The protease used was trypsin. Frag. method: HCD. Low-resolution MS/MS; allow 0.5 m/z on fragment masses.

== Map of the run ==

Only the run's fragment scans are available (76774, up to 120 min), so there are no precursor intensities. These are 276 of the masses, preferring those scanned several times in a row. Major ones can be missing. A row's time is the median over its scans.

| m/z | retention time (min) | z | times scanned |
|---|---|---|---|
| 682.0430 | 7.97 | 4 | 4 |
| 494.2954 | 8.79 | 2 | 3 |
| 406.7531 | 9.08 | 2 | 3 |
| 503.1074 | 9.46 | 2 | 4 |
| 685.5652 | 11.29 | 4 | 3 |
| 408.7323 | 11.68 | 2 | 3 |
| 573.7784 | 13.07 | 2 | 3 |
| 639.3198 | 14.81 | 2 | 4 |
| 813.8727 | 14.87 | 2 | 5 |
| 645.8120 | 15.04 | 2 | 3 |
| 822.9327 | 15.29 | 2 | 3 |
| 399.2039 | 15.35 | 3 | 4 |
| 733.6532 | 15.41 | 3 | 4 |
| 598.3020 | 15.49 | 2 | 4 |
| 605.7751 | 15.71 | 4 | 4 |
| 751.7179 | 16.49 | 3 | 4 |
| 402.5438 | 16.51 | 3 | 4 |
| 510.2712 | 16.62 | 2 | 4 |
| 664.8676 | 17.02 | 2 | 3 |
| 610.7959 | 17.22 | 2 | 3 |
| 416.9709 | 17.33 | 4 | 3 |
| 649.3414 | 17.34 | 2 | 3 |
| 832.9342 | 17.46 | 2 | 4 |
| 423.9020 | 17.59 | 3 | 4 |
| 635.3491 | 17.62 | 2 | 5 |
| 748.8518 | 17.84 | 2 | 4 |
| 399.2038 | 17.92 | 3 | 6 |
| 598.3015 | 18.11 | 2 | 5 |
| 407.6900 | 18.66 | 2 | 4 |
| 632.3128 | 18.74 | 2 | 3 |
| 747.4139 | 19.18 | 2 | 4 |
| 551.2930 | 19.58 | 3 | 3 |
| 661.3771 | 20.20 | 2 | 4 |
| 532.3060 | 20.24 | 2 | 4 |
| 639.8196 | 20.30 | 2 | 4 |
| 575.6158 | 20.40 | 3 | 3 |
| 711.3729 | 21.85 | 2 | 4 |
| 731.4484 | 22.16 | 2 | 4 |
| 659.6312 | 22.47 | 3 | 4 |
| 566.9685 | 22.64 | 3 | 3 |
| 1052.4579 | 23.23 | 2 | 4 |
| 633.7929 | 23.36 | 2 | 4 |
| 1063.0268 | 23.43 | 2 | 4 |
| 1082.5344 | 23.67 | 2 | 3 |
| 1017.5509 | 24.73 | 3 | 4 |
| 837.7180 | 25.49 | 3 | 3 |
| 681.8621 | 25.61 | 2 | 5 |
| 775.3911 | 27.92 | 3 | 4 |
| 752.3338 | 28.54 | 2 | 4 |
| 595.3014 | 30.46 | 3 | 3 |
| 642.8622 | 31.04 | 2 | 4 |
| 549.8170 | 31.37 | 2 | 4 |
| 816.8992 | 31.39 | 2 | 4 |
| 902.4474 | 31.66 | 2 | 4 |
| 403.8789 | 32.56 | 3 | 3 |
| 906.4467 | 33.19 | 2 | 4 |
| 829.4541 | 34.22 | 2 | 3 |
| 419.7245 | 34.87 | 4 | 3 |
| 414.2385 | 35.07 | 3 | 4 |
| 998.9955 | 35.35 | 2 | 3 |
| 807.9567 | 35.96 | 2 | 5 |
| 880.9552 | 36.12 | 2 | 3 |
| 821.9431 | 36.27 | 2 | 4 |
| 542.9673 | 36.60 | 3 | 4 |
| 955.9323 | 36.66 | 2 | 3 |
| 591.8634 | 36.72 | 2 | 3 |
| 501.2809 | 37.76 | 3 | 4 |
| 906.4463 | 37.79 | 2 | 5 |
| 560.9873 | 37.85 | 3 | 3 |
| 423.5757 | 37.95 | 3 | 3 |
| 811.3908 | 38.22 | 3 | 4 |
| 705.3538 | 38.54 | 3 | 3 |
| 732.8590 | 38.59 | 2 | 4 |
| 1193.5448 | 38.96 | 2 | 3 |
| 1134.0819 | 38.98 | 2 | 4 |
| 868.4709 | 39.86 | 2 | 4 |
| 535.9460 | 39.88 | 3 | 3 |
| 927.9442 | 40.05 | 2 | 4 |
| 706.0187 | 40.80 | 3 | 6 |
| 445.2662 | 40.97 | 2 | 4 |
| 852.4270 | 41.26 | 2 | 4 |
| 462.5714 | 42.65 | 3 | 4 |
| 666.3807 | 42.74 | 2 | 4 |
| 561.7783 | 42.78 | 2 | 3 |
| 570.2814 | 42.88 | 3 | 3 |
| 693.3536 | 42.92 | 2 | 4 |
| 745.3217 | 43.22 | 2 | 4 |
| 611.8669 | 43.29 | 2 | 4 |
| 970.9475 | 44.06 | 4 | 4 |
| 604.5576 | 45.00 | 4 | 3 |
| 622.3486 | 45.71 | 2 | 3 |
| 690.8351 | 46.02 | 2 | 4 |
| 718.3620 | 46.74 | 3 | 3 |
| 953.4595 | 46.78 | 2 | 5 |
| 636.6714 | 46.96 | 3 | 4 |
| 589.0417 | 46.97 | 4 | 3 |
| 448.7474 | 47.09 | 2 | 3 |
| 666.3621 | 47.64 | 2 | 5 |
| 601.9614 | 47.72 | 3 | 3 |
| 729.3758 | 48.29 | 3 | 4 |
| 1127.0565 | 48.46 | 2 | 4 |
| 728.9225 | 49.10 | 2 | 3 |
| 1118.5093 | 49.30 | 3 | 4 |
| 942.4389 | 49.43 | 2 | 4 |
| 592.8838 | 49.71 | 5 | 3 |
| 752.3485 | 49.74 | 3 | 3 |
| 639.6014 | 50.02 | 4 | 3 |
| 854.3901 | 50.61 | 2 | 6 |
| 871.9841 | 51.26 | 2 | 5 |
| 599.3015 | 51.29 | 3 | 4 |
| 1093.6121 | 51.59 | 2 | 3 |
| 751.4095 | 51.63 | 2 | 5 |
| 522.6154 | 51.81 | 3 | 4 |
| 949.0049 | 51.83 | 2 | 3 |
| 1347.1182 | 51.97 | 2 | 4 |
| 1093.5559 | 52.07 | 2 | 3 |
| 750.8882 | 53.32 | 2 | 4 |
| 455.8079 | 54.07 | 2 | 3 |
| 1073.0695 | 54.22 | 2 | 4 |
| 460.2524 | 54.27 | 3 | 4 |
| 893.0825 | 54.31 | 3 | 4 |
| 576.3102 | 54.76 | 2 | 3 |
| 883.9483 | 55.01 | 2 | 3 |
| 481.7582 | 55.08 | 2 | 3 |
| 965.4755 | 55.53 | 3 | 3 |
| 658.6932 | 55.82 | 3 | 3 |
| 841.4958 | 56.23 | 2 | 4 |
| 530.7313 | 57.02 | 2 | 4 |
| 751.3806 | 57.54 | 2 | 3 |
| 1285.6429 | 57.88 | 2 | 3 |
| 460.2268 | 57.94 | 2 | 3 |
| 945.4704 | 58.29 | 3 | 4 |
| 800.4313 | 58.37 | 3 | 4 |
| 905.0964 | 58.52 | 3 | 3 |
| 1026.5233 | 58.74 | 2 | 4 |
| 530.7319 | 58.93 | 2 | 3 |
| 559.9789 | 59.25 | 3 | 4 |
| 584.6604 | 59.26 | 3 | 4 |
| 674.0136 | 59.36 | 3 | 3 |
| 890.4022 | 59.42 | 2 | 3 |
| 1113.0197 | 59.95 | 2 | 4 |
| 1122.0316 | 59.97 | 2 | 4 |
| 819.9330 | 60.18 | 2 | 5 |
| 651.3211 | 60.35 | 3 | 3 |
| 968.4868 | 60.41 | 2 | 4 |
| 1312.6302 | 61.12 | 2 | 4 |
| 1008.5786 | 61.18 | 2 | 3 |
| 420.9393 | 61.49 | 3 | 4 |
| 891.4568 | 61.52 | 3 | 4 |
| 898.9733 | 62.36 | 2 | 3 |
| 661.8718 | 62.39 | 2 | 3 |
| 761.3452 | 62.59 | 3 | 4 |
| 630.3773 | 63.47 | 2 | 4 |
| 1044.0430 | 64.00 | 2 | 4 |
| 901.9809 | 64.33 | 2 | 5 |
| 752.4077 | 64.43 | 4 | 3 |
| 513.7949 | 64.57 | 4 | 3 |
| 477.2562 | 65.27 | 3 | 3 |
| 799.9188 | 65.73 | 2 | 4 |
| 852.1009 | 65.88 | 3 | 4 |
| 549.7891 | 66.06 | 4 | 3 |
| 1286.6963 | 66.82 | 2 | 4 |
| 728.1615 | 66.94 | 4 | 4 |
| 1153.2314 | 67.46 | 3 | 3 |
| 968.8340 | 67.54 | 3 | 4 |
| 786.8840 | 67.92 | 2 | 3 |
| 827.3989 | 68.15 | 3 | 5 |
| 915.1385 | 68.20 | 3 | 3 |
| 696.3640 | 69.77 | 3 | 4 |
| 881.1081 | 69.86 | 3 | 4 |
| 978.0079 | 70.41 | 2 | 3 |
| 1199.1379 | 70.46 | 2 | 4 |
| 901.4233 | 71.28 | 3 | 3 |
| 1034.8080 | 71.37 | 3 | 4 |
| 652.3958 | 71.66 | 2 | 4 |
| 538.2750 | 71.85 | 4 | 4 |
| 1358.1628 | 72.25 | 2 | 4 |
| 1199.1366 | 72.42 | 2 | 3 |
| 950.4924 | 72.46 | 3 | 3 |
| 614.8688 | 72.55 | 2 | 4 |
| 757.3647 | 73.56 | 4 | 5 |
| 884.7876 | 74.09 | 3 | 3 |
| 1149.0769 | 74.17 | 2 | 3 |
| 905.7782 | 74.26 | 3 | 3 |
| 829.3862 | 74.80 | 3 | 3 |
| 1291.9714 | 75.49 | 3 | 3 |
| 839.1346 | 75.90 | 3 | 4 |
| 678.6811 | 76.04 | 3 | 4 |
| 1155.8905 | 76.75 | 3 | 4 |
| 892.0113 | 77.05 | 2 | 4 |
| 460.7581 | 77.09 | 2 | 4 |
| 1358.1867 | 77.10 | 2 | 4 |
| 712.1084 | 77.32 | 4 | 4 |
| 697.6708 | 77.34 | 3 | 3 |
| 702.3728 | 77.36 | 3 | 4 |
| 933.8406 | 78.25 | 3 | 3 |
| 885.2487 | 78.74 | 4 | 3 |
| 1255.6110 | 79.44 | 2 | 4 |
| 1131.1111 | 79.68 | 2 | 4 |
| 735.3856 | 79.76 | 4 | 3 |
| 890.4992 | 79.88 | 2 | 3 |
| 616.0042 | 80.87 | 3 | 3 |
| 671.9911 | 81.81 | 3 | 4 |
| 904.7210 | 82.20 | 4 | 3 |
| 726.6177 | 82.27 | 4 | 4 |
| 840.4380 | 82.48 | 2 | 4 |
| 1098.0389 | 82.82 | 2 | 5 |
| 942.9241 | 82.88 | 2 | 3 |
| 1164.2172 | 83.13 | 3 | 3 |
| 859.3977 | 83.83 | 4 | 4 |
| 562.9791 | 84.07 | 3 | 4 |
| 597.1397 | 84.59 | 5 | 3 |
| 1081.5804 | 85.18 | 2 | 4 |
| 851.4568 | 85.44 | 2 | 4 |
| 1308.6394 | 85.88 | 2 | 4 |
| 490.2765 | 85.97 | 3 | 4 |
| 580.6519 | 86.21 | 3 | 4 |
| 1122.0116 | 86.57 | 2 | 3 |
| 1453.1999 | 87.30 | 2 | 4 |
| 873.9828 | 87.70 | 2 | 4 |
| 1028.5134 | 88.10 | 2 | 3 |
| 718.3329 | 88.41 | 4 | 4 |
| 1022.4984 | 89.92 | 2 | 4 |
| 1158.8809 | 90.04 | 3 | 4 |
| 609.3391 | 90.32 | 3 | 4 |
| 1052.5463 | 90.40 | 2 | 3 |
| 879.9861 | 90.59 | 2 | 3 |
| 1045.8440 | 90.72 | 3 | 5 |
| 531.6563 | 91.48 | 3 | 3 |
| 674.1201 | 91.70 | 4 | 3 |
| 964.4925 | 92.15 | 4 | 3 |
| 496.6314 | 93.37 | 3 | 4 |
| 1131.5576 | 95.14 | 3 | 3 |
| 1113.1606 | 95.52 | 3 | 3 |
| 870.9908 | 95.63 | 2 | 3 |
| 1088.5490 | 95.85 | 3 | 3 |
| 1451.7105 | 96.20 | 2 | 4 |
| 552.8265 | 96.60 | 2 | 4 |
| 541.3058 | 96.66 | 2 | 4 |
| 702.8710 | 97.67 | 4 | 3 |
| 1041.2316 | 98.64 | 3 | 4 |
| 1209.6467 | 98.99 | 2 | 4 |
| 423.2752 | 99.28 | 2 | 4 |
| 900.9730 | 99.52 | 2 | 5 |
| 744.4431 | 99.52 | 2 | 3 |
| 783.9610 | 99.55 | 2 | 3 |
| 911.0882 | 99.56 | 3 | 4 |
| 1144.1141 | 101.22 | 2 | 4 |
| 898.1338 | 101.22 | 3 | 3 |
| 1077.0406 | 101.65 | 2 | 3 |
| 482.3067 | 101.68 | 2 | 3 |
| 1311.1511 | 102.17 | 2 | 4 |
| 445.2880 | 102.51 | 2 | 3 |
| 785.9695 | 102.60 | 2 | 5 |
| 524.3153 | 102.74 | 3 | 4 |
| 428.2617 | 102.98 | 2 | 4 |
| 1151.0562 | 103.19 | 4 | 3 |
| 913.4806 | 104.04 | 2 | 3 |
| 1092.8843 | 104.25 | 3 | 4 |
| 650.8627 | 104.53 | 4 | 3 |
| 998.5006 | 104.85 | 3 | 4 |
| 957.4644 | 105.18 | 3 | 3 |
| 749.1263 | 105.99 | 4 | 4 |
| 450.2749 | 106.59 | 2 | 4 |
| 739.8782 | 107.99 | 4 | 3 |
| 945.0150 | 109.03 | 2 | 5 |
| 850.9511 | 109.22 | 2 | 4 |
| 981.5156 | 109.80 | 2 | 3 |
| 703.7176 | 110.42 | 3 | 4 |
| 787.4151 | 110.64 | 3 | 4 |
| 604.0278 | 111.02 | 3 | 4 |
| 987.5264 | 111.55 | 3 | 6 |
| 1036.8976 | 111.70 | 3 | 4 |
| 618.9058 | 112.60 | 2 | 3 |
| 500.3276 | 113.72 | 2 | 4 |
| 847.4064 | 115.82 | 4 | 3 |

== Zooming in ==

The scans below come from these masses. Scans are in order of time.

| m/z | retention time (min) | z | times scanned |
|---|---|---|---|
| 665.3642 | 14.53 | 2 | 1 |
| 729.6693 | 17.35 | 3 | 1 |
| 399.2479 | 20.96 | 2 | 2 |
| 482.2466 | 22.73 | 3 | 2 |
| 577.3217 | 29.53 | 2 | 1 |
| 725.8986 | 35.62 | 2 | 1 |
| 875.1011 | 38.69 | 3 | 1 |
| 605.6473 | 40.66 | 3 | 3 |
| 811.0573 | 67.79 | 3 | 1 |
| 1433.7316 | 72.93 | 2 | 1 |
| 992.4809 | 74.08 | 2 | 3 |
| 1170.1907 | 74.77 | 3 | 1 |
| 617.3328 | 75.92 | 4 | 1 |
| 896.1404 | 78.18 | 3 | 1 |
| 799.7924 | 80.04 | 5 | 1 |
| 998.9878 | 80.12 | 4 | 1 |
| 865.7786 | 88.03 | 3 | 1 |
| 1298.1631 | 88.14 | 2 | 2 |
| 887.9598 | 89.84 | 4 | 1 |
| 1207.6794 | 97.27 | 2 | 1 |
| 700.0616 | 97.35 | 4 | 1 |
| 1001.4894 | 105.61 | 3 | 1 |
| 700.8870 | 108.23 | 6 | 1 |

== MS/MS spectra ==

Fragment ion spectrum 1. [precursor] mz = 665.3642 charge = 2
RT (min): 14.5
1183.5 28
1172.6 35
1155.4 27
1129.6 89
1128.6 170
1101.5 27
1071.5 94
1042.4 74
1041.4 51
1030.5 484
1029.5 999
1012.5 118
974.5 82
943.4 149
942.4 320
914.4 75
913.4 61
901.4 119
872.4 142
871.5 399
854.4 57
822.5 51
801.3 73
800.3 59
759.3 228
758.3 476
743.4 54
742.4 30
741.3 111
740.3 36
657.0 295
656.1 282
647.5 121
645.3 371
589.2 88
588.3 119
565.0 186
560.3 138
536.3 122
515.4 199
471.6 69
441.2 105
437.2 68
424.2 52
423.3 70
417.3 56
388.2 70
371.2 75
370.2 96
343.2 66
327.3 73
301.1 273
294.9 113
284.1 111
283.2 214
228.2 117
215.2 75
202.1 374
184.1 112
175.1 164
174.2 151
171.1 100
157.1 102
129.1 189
Candidates:
- NSVSALINNNRK - 99%
Ions assigned:
129.1 → y1-H2O
174.2 → a2
184.1 → b2-H2O
202.1 → b2
283.2 → b3-H2O
301.1 → b3
370.2 → b4-H2O
388.2 → b4
417.3 → y3
441.2 → b5-H2O
515.4 → y9^2+
565.0 → y10^2+
645.3 → y5
656.1 → precursor-H2O^2+
740.3 → y6-H2O
741.3 → y6-NH3
742.4 → y6-NH3 isotope
758.3 → y6
759.3 → y6 isotope
854.4 → y7-NH3
871.5 → y7
872.4 → y7 isotope
913.4 → b9
942.4 → y8
943.4 → y8 isotope
1012.5 → y9-NH3
1029.5 → y9
1030.5 → y9 isotope
1128.6 → y10
1129.6 → y10 isotope
1183.5 → b11

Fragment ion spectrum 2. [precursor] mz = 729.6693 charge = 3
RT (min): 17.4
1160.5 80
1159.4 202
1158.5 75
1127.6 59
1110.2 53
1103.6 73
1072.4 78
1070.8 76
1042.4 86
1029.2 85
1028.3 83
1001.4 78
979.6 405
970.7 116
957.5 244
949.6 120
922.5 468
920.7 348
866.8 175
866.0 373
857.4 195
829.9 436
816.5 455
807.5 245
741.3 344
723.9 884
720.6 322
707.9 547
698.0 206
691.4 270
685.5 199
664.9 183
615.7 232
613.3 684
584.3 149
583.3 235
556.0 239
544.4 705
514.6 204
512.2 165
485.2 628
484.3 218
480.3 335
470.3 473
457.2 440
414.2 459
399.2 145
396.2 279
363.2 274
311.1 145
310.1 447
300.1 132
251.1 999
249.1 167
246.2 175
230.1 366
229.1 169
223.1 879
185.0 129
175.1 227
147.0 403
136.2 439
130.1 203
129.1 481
Candidates:
- DNNGKVREDSDTDGQVFYK - 99%
Ions assigned:
129.1 → y1-H2O
136.2 → Imm-Y
147.0 → y1
229.1 → y3^2+
230.1 → b2
310.1 → y2
457.2 → y3
512.2 → b5-NH3
514.6 → b9^2+ or y13-H2O^3+
615.7 → b11^2+ or y16^3+
691.4 → y18^3+
741.3 → y6
807.5 → b15-H2O^2+
816.5 → b15^2+
829.9 → y14^2+
866.0 → b16^2+
922.5 → y16^2+
957.5 → y8
979.6 → y17^2+
1028.3 → b9 or y18-NH3^2+
1072.4 → y9
1159.4 → y10
1160.5 → y10 isotope

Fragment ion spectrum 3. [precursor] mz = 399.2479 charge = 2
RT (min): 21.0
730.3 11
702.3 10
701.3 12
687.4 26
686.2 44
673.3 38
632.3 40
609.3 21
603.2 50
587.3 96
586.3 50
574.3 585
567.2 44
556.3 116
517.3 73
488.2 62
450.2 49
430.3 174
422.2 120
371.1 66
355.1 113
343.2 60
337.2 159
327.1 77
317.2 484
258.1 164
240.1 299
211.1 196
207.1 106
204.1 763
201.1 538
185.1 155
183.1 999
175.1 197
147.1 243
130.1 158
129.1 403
Candidates:
- (pyro)-QAKGILGK - 99%
Ions assigned:
129.1 → y1-H2O
147.1 → y1
183.1 → b2
204.1 → y2
317.2 → y3
430.3 → y4

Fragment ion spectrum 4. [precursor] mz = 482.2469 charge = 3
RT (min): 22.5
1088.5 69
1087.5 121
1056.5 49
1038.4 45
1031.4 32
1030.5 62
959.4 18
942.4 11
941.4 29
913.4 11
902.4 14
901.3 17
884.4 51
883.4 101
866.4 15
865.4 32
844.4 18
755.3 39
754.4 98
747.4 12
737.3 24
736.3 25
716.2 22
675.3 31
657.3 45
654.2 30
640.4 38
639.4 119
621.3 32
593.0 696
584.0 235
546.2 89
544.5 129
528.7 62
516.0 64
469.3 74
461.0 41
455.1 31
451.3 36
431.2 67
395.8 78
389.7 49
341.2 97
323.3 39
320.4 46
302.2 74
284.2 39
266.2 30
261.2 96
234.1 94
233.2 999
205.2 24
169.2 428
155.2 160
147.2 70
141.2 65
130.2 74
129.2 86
Candidates:
- M(ox)IPGFEDGIKGHK - 99%
Ions assigned:
129.2 → y1-H2O
147.2 → y1
233.2 → a2
261.2 → b2
266.2 → y2-H2O
284.2 → y2
320.4 → y6^2+
323.3 → y3-H2O
341.2 → y3
451.3 → y4-H2O
469.3 → y4
516.0 → y9^2+
544.5 → y10^2+
584.0 → y11-H2O^2+
593.0 → y11^2+
639.4 → y6
754.4 → y7
755.3 → y7 isotope
865.4 → y8-H2O
866.4 → y8-H2O isotope
883.4 → y8
884.4 → y8 isotope
1030.5 → y9
1031.4 → y9 isotope
1087.5 → y10
1088.5 → y10 isotope

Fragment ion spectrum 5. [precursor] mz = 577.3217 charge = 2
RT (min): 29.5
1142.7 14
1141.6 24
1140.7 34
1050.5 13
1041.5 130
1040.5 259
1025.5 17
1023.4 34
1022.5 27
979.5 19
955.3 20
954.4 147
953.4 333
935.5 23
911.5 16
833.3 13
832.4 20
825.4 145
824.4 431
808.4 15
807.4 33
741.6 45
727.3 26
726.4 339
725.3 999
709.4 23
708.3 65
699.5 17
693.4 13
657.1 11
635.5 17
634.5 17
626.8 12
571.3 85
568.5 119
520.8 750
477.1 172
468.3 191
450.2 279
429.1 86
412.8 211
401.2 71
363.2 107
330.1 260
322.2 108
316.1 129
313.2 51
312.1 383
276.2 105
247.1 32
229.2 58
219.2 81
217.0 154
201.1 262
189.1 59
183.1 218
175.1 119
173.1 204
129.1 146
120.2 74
Candidates:
- LSEVFKQFR - 99%
Ions assigned:
120.2 → Imm-F
173.1 → a2
175.1 → y1
183.1 → b2-H2O
201.1 → b2
312.1 → b3-H2O
322.2 → y2
330.1 → b3
363.2 → y5^2+
401.2 → a4
412.8 → y6^2+
429.1 → b4
450.2 → y3
468.3 → y7-H2O^2+
477.1 → y7^2+
520.8 → y8^2+
568.5 → precursor-H2O^2+
708.3 → y5-NH3
709.4 → y5-NH3 isotope
725.3 → y5
726.4 → y5 isotope
807.4 → y6-NH3
808.4 → y6-NH3 isotope
824.4 → y6
825.4 → y6 isotope
832.4 → b7
833.3 → b7 isotope
935.5 → y7-H2O
953.4 → y7
954.4 → y7 isotope
979.5 → b8
1022.5 → y8-H2O
1023.4 → y8-NH3
1040.5 → y8
1041.5 → y8 isotope

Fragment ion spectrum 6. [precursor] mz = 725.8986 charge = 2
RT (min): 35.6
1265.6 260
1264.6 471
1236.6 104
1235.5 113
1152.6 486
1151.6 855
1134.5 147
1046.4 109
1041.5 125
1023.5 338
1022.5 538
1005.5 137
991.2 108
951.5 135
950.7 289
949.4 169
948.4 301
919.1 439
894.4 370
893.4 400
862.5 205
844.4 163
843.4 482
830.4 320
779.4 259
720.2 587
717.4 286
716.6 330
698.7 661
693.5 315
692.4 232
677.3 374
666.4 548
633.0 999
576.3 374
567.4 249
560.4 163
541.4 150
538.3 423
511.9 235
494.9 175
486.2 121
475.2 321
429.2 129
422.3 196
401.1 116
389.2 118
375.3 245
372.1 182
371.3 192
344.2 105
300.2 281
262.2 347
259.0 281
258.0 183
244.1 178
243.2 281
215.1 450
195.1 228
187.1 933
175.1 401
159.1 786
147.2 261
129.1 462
Candidates:
- SVIEENIKYISR - 99%
Ions assigned:
159.1 → a2
175.1 → y1
187.1 → b2
262.2 → y2
300.2 → b3
375.3 → y3
401.1 → a4
429.2 → b4
511.9 → y8^2+
538.3 → y4
567.4 → y9-H2O^2+
576.3 → y9^2+
633.0 → y10^2+
666.4 → y5
716.6 → precursor-H2O^2+
779.4 → y6
893.4 → y7
1005.5 → y8-NH3
1022.5 → y8
1023.5 → y8 isotope
1134.5 → y9-NH3
1151.6 → y9
1152.6 → y9 isotope
1264.6 → y10
1265.6 → y10 isotope

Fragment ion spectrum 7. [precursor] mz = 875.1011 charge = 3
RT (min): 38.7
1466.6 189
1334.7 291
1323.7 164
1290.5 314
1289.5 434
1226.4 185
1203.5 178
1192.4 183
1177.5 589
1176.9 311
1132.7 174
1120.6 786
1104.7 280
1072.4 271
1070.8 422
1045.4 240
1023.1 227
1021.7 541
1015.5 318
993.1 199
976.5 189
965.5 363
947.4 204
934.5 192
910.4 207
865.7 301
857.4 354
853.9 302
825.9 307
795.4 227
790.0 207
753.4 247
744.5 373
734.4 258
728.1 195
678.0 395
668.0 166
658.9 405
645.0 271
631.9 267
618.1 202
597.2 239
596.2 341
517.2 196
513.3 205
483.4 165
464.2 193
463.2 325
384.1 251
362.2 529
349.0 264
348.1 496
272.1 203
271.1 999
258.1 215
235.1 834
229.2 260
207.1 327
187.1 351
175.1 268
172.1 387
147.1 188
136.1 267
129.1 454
Candidates:
- NGVIVVGHRESSVPFSYYDNQQK - 99%
Ions assigned:
129.1 → y1-H2O
136.1 → Imm-Y
147.1 → y1
172.1 → b2
258.1 → y2-NH3
271.1 → b3
384.1 → b4
483.4 → b5
517.2 → y4
618.1 → b12^2+
668.0 → b13^2+
790.0 → b15^2+
795.4 → y6
993.1 → y16^2+
1021.7 → y17^2+
1045.4 → y8
1070.8 → y18^2+
1120.6 → y19^2+
1177.5 → y20^2+
1192.4 → y9
1226.4 → y21^2+
1289.5 → y10
1290.5 → y10 isotope
1334.7 → b13

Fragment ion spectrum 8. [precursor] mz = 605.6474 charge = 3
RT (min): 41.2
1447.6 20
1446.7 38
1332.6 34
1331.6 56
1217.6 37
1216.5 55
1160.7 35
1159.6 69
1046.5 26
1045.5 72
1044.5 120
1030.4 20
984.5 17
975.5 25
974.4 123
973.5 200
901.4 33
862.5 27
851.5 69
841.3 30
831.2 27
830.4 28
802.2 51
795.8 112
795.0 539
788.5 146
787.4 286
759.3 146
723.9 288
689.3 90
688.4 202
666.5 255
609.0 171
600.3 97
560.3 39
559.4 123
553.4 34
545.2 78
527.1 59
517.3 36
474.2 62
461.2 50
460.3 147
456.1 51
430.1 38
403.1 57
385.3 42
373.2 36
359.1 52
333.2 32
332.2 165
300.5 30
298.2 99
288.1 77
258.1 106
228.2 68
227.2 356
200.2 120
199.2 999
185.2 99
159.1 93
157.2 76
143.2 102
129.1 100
Candidates:
- IIAADN(deam)GDAWVEVKGQK - 95%
Ions assigned:
129.1 → y1-H2O
159.1 → Imm-W
185.2 → b4^2+
199.2 → a2
227.2 → b2
258.1 → y2-NH3
298.2 → b3
332.2 → y3
460.3 → y4
461.2 → y4 isotope
559.4 → y5
560.3 → y5 isotope
609.0 → y11^2+
666.5 → y12^2+
688.4 → y6
689.3 → y6 isotope
723.9 → y13^2+
759.3 → y14^2+
787.4 → y7
788.5 → y7 isotope
795.0 → y15^2+
851.5 → y16^2+
973.5 → y8
974.4 → y8 isotope
1044.5 → y9
1045.5 → y9 isotope
1159.6 → y10
1160.7 → y10 isotope
1216.5 → y11
1217.6 → y11 isotope
1331.6 → y12
1332.6 → y12 isotope
1446.7 → y13
1447.6 → y13 isotope

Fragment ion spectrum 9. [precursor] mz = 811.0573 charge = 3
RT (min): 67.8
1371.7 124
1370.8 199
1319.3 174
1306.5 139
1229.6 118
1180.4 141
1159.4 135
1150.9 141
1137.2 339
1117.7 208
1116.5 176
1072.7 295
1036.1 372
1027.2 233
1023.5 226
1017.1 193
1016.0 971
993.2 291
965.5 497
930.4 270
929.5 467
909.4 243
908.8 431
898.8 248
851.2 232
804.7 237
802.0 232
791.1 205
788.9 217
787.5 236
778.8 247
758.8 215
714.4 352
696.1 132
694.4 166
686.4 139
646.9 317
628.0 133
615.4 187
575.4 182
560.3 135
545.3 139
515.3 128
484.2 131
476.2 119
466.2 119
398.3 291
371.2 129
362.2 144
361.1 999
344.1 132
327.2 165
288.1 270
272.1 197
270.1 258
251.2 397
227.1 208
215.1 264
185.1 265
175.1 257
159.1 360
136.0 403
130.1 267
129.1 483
Candidates:
- GTEITLHLREGEDEFLDDWR - 99%
Ions assigned:
175.1 → y1
270.1 → b3-H2O
288.1 → b3
361.1 → y2
362.2 → y2 isotope
476.2 → y3
484.2 → b5-H2O
615.4 → b6
791.1 → b14^2+
851.2 → y6
908.8 → y14^2+
965.5 → y15^2+
1016.0 → y16^2+
1027.2 → b18-H2O^2+
1036.1 → b18^2+
1072.7 → y17^2+
1137.2 → y18^2+

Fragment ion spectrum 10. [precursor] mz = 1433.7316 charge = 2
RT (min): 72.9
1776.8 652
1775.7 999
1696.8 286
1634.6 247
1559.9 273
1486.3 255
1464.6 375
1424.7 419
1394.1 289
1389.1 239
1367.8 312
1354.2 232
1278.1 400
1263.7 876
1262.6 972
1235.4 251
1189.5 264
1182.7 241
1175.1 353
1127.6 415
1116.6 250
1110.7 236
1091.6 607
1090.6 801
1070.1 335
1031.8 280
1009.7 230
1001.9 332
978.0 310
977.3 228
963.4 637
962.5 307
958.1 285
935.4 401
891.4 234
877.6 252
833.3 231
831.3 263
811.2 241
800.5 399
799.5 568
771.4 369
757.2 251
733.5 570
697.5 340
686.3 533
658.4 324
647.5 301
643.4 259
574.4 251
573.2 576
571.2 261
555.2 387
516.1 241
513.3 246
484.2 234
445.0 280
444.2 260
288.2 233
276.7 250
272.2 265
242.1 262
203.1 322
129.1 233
Candidates:
- AMLKELIYQPTLTEADLSDEQTVTR picked at isotope +1 - 90%
Ions assigned:
203.1 → b2
288.2 → a3
444.2 → b4
573.2 → b5
574.4 → b5 isotope
658.4 → a6
686.3 → b6
733.5 → y6
771.4 → a7
799.5 → b7
831.3 → y7-NH3
935.4 → y8
962.5 → b8
1009.7 → b18^2+
1090.6 → b9
1091.6 → b9 isotope
1464.6 → y13
1775.7 → y16
1776.8 → y16 isotope

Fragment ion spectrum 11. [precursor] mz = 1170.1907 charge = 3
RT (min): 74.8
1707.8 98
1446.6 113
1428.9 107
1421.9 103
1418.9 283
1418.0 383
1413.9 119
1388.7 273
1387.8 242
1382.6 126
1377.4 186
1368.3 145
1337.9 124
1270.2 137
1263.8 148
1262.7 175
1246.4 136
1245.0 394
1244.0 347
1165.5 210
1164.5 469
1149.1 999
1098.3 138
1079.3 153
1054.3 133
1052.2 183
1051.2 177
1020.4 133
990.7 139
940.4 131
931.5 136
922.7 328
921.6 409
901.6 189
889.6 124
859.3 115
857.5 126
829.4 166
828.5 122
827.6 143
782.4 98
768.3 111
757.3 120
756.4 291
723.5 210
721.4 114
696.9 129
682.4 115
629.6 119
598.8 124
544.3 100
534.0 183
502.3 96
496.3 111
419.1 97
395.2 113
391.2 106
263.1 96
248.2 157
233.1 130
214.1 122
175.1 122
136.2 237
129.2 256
Candidates:
- RYVDFSYVDGNEYVFM(ox)DKEDYTPYTFTK - 99%
Ions assigned:
129.2 → a1 or y1-H2O
136.2 → Imm-Y
248.2 → y2
391.2 → a3
395.2 → y3
419.1 → b3
496.3 → y4
696.9 → y11^2+
723.5 → b12^2+
756.4 → y6
757.3 → y6 isotope
768.3 → b6
857.5 → y7
901.6 → y14^2+
931.5 → b7
1020.4 → y8
1164.5 → precursor-H2O^3+
1245.0 → b20^2+
1368.3 → b22-H2O^2+
1377.4 → b22^2+
1707.8 → b14

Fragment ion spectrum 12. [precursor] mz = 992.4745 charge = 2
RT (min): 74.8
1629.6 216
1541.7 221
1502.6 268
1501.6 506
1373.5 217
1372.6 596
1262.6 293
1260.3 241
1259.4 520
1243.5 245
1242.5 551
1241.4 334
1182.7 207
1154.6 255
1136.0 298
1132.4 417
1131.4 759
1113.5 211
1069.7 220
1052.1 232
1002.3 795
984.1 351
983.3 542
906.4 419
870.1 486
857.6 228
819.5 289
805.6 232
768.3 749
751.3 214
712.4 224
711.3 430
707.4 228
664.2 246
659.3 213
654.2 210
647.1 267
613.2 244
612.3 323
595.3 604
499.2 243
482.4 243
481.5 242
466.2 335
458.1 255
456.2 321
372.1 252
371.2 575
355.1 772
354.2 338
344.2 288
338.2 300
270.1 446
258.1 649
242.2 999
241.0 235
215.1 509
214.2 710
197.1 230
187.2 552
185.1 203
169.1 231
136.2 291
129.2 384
Candidates:
- QLLQELQESFGGPTGEHN - 99%
Ions assigned:
214.2 → a2
242.2 → b2
270.1 → y2
338.2 → b3-NH3
355.1 → b3
456.2 → y4
458.1 → y9^2+
466.2 → b4-NH3
595.3 → b5-NH3
612.3 → b5
654.2 → y6
707.4 → b6-H2O
711.3 → y7
712.4 → y7 isotope
751.3 → y8-NH3 or y14^2+
768.3 → y8
983.3 → precursor-H2O^2+
1002.3 → y10
1113.5 → y11-H2O
1131.4 → y11
1132.4 → y11 isotope
1259.4 → y12
1260.3 → y12 isotope
1372.6 → y13
1373.5 → y13 isotope
1501.6 → y14
1502.6 → y14 isotope
1629.6 → y15

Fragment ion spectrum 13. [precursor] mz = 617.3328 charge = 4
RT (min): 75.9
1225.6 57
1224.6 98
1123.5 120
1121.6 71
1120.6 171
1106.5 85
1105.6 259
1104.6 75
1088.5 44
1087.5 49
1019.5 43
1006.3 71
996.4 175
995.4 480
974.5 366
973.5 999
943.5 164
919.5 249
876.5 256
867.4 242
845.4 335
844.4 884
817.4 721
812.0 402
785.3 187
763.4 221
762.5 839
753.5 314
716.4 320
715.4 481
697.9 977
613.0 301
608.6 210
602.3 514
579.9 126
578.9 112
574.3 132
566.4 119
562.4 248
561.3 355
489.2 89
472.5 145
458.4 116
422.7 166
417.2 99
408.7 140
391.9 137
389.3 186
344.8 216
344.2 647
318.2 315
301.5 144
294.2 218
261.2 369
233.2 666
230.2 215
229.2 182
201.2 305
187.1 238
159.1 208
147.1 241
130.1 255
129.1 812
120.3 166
Candidates:
- LFRNALEVEGLTKGFDN(deam)GPLFK - 95%
Ions assigned:
129.1 → y1-H2O
147.1 → y1
233.2 → a2
261.2 → b2
294.2 → y2
389.3 → a3 or y3-H2O
417.2 → b3
422.7 → b7^2+
472.5 → b8^2+
561.3 → y5
574.3 → a5
602.3 → b5
697.9 → y13^2+
715.4 → b6
762.5 → y14^2+
785.3 → y21^3+
812.0 → y15^2+
844.4 → b7
845.4 → b7 isotope
867.4 → y16-H2O^2+
876.5 → y16^2+
943.5 → b8
995.4 → y9
996.4 → y9 isotope
1087.5 → b20^2+
1105.6 → y10-H2O
1106.5 → y10-H2O isotope
1123.5 → y10
1224.6 → y11 or b11-H2O

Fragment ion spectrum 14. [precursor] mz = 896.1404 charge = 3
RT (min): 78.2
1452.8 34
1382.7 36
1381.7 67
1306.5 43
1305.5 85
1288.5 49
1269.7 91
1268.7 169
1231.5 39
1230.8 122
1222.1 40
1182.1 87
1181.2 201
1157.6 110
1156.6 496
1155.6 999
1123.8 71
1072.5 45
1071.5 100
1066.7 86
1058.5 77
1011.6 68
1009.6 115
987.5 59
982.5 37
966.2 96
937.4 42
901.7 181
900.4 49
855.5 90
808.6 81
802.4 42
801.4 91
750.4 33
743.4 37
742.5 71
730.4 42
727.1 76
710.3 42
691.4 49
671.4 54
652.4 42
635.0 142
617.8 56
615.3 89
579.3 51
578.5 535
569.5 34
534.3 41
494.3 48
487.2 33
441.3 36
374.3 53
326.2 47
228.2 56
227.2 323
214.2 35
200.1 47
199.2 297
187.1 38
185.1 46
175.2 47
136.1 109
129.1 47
Candidates:
- LLVDNNSEGEYAIIPASVADKIAQR - 99%
Ions assigned:
136.1 → Imm-Y
175.2 → y1
199.2 → a2
227.2 → b2
326.2 → b3
374.3 → y3
441.3 → b4
487.2 → y4
494.3 → y9^2+
578.5 → y11^2+
615.3 → y5
635.0 → y12^2+
691.4 → y13^2+
727.1 → y14^2+
730.4 → y6
801.4 → y7
802.4 → y7 isotope
808.6 → y15^2+
900.4 → y8
901.7 → y17^2+
966.2 → y18^2+
987.5 → y9
1009.6 → y19^2+
1058.5 → y10
1066.7 → y20^2+
1071.5 → b10
1072.5 → b10 isotope
1123.8 → y21^2+
1155.6 → y11
1156.6 → y11 isotope
1181.2 → y22^2+
1230.8 → y23^2+
1268.7 → y12
1269.7 → y12 isotope
1288.5 → b12-NH3
1305.5 → b12
1306.5 → b12 isotope
1381.7 → y13
1382.7 → y13 isotope
1452.8 → y14

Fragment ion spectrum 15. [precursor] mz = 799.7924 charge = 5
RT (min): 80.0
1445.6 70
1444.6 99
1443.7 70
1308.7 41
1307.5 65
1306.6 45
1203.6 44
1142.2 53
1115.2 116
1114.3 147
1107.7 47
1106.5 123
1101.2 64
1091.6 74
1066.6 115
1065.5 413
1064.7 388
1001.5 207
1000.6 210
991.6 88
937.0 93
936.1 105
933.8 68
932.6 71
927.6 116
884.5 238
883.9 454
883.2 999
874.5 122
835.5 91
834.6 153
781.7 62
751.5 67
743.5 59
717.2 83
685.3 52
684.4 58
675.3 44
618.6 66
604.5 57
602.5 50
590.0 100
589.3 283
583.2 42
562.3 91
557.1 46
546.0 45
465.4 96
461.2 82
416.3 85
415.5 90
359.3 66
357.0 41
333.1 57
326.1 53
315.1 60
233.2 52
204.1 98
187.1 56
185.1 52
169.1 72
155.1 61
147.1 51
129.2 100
Candidates:
- MRHYEIVFMVHPDQSEQVPGM(ox)IERYTGAITGAEGK picked at isotope +2 - 90%
- MRHYEIVFMVHPDQSEQVP(ox)GMIERYTGAITGAEGK picked at isotope +2 - 10%
The doubt is over which residue is modified.
Ions assigned for the leading candidate:
129.2 → y1-H2O
147.1 → y1
187.1 → y2-NH3
204.1 → y2
315.1 → y3-H2O
333.1 → y3
359.3 → b5^2+
415.5 → b6^2+
461.2 → y5
465.4 → b7^2+
562.3 → y6
590.0 → y17^3+
604.5 → b9^2+
675.3 → y7
717.2 → b5
883.9 → y17^2+
936.1 → b15^2+
1000.6 → b16^2+
1064.7 → b17^2+
1114.3 → b18^2+
1306.6 → b10
1443.7 → b11

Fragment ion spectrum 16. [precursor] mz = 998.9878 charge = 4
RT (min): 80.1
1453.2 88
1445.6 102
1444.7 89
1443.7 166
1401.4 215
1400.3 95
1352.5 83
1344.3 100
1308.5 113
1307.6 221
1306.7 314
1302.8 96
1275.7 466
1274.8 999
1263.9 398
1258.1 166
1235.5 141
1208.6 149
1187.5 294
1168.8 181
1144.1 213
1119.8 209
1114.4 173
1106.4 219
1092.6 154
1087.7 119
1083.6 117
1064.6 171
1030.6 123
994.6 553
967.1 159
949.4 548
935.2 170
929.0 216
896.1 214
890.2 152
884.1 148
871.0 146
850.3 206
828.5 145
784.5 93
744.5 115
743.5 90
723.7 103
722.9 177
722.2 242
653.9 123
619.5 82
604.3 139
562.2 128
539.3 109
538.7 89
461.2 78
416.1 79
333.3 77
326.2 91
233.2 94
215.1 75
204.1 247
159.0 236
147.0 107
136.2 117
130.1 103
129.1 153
Candidates:
- MRHYEIVFMVHPDQSEQVPGM(ox)IERYTGAITGAEGK - 98%
Ions assigned:
129.1 → y1-H2O
136.2 → Imm-Y
147.0 → y1
204.1 → y2
333.3 → y3
416.1 → b6^2+
461.2 → y5
538.7 → b8^2+
562.2 → y6
604.3 → b9^2+
653.9 → b10^2+
722.2 → b11^2+
828.5 → b13^2+
884.1 → y17^2+
994.6 → precursor-H2O^4+
1030.6 → b25^3+
1064.6 → b17^2+
1114.4 → b18^2+
1306.7 → b10
1307.6 → b10 isotope
1344.3 → y25^2+
1352.5 → y13
1443.7 → b11
1444.7 → b11 isotope

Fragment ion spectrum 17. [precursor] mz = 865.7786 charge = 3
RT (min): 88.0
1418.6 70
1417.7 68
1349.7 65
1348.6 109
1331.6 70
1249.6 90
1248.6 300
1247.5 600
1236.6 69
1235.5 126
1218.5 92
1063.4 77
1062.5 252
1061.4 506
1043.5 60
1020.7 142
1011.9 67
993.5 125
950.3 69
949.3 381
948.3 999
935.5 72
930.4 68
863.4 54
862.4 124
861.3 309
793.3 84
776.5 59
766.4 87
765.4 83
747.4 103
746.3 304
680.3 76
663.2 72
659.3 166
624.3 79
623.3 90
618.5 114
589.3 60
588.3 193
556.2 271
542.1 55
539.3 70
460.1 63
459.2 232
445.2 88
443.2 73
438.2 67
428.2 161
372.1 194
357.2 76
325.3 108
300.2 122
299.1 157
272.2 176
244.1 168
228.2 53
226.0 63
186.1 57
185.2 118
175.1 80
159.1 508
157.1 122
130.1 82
Candidates:
- AINEQPLNLGQGIWLSDSAEGNLR - 99%
Ions assigned:
157.1 → a2 or y1-H2O
159.1 → Imm-W
175.1 → y1
185.2 → b2
299.1 → b3
428.2 → b4
459.2 → y4
460.1 → y4 isotope
556.2 → b5
588.3 → y5
589.3 → y5 isotope
618.5 → b12^2+
659.3 → y6
746.3 → y7
747.4 → y7 isotope
766.4 → b7
793.3 → y15-NH3^2+ or y15-H2O^2+
861.3 → y8
930.4 → y9-H2O
948.3 → y9
949.3 → y9 isotope
993.5 → b9
1020.7 → y19^2+
1043.5 → y10-H2O
1061.4 → y10
1062.5 → y10 isotope
1218.5 → b12-NH3
1235.5 → b12
1236.6 → b12 isotope
1247.5 → y11
1248.6 → y11 isotope
1331.6 → b13-NH3
1348.6 → b13
1349.7 → b13 isotope
1417.7 → y13
1418.6 → y13 isotope

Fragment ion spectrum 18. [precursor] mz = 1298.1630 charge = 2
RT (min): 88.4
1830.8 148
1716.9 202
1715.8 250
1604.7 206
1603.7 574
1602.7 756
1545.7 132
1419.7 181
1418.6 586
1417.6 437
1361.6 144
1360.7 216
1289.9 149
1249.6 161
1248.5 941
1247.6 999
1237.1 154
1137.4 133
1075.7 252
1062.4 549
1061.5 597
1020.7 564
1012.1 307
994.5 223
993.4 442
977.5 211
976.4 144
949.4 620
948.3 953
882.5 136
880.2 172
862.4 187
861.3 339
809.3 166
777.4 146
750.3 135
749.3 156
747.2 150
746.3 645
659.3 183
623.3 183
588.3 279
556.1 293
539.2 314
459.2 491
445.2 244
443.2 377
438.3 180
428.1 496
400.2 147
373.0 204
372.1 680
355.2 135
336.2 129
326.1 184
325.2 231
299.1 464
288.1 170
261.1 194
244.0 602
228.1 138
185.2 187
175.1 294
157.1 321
Same neutral mass as scan 17, in a different charge state and at about the same time. The peaks in common include that scan's y6, y7, y8, y9, y10, y11, y13 and y19^2+.
Candidates:
- AINEQPLNLGQGIWLSDSAEGNLR - 99%
Ions assigned:
157.1 → a2 or y1-H2O
175.1 → y1
185.2 → b2
288.1 → y2
299.1 → b3
400.2 → a4
428.1 → b4
459.2 → y4
539.2 → b5-NH3
556.1 → b5
588.3 → y5
659.3 → y6
746.3 → y7
747.2 → y7 isotope
749.3 → b7-NH3
861.3 → y8
948.3 → y9
949.4 → y9 isotope
976.4 → b9-NH3
993.4 → b9
994.5 → b9 isotope
1020.7 → y19^2+
1061.5 → y10
1247.6 → y11
1248.5 → y11 isotope
1289.9 → precursor-NH3^2+
1360.7 → y12
1361.6 → y12 isotope
1417.6 → y13
1545.7 → y14
1602.7 → y15
1603.7 → y15 isotope
1715.8 → y16

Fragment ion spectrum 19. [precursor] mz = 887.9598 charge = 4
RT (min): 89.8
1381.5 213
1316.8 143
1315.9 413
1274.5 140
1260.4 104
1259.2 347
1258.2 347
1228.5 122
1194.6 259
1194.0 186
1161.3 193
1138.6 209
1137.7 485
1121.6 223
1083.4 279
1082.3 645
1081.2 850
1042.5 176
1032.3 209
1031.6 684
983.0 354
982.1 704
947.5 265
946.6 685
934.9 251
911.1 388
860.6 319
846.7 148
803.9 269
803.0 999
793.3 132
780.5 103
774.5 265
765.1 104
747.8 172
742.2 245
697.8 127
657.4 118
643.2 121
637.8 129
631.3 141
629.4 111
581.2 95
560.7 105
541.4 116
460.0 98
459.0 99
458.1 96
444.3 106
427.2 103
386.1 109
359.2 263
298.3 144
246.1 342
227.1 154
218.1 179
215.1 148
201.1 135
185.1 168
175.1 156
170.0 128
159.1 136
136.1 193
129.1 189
Candidates:
- NMITGAAQMDGAILVVAATDGPMPQTREHILLGR picked at isotope +1 - 90%
Ions assigned:
175.1 → y1
215.1 → y2-NH3
218.1 → a2
246.1 → b2
359.2 → b3
458.1 → y4
774.5 → y13^2+
803.0 → y14^2+
860.6 → y15^2+
911.1 → y16^2+
946.6 → y17^2+
982.1 → y18^2+
1031.6 → y19^2+
1081.2 → y20^2+
1137.7 → y21^2+
1161.3 → b12
1194.6 → y22^2+
1258.2 → y24^2+
1274.5 → b13
1315.9 → y25^2+
1381.5 → y26^2+

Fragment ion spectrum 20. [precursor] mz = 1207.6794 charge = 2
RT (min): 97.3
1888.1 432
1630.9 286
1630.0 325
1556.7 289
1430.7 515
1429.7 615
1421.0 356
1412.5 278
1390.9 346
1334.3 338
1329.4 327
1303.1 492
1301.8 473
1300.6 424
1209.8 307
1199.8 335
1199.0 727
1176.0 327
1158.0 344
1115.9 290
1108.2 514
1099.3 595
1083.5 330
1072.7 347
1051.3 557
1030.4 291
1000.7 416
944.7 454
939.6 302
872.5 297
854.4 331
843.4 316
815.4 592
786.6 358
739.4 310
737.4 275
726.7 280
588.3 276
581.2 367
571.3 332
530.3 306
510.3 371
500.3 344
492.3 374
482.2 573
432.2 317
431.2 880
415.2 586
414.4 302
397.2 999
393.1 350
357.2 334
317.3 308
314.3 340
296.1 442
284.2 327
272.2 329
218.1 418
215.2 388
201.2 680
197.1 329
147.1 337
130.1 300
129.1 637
Candidates: unassigned

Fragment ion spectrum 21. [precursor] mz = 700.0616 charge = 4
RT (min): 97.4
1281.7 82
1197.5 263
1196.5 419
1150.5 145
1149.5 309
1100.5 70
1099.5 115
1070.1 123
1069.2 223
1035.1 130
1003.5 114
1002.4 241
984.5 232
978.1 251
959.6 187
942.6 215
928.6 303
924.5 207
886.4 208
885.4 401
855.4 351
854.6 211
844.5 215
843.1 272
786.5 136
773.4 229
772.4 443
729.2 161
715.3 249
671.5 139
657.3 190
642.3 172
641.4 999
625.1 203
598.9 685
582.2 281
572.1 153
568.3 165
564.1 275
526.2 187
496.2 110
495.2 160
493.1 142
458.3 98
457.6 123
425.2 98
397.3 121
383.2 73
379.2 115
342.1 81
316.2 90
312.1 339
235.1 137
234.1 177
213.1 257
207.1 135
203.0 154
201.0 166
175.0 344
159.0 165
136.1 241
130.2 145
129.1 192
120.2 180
Candidates:
- HGDGQSFNAEDFDDIFSSIFGQHAR - 99%
Ions assigned:
175.0 → y1
383.2 → y3
457.6 → b9^2+
495.2 → b5
564.1 → b6-H2O
568.3 → y5
582.2 → b6
715.3 → y6
729.2 → b7
843.1 → b8
942.6 → y16^2+
978.1 → y17^2+
1002.4 → y9
1003.5 → y9 isotope
1035.1 → y18^2+
1099.5 → y19-H2O^2+
1149.5 → y10
1150.5 → y10 isotope

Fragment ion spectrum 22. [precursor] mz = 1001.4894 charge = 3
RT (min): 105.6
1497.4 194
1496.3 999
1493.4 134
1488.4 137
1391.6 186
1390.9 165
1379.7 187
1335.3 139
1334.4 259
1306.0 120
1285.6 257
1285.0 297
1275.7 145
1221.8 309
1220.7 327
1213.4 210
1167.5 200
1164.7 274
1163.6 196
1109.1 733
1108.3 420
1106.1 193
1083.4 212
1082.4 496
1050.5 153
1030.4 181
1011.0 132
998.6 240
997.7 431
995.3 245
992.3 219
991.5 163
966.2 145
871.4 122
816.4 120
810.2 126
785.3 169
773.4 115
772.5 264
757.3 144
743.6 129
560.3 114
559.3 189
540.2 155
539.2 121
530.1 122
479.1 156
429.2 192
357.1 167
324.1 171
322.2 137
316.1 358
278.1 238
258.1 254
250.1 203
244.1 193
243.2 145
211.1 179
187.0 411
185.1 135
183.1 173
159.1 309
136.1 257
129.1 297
Candidates: none found

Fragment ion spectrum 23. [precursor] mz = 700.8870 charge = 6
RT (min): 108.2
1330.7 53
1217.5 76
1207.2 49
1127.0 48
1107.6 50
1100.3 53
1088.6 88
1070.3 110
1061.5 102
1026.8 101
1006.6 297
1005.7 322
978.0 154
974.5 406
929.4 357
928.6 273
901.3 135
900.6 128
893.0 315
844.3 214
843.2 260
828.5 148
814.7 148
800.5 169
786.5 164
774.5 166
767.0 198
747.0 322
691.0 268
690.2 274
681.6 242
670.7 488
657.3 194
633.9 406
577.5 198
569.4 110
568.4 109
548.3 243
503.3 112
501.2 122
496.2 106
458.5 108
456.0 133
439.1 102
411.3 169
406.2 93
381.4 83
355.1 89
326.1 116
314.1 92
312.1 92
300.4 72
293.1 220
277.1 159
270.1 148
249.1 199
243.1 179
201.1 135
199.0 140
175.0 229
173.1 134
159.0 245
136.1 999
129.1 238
Candidates:
- QATRKPTTPGDILLYEYLEPLDLKINELAELLHVHR picked at isotope +1 - 99%
Ions assigned:
136.1 → Imm-Y
175.0 → y1
293.1 → b5^2+
312.1 → y2
411.3 → y3
439.1 → b4-H2O
548.3 → y4
577.5 → b11^2+
633.9 → b12^2+
747.0 → b14^2+
774.5 → y6
786.5 → y13^2+
828.5 → b15^2+
893.0 → b16^2+
900.6 → y15^2+
974.5 → y8
1005.7 → y17^2+
1070.3 → y18^2+
1127.0 → y19^2+
1330.7 → y11

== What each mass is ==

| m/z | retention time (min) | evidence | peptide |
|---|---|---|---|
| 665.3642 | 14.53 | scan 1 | NSVSALINNNRK |
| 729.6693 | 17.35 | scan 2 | DNNGKVREDSDTDGQVFYK |
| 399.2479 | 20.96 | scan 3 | (pyro)-QAKGILGK |
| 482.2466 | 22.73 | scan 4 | M(ox)IPGFEDGIKGHK |
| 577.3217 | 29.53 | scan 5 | LSEVFKQFR |
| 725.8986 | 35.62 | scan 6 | SVIEENIKYISR |
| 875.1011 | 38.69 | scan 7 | NGVIVVGHRESSVPFSYYDNQQK |
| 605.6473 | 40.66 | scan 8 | IIAADN(deam)GDAWVEVKGQK |
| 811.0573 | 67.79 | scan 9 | GTEITLHLREGEDEFLDDWR |
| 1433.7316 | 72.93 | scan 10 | AMLKELIYQPTLTEADLSDEQTVTR picked at isotope +1 |
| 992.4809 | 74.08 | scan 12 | QLLQELQESFGGPTGEHN |
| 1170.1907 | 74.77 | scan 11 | RYVDFSYVDGNEYVFM(ox)DKEDYTPYTFTK |
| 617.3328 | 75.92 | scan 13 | LFRNALEVEGLTKGFDN(deam)GPLFK |
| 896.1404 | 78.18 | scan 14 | LLVDNNSEGEYAIIPASVADKIAQR |
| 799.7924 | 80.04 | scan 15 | MRHYEIVFMVHPDQSEQVPGM(ox)IERYTGAITGAEGK picked at isotope +2 (site uncertain) |
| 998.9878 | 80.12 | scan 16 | MRHYEIVFMVHPDQSEQVPGM(ox)IERYTGAITGAEGK |
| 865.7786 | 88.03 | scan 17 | AINEQPLNLGQGIWLSDSAEGNLR |
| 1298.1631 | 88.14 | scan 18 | AINEQPLNLGQGIWLSDSAEGNLR |
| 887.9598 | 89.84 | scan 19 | NMITGAAQMDGAILVVAATDGPMPQTREHILLGR picked at isotope +1 |
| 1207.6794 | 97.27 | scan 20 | not assigned |
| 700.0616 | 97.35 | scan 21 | HGDGQSFNAEDFDDIFSSIFGQHAR |
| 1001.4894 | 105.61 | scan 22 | not assigned |
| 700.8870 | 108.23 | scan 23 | QATRKPTTPGDILLYEYLEPLDLKINELAELLHVHR picked at isotope +1 |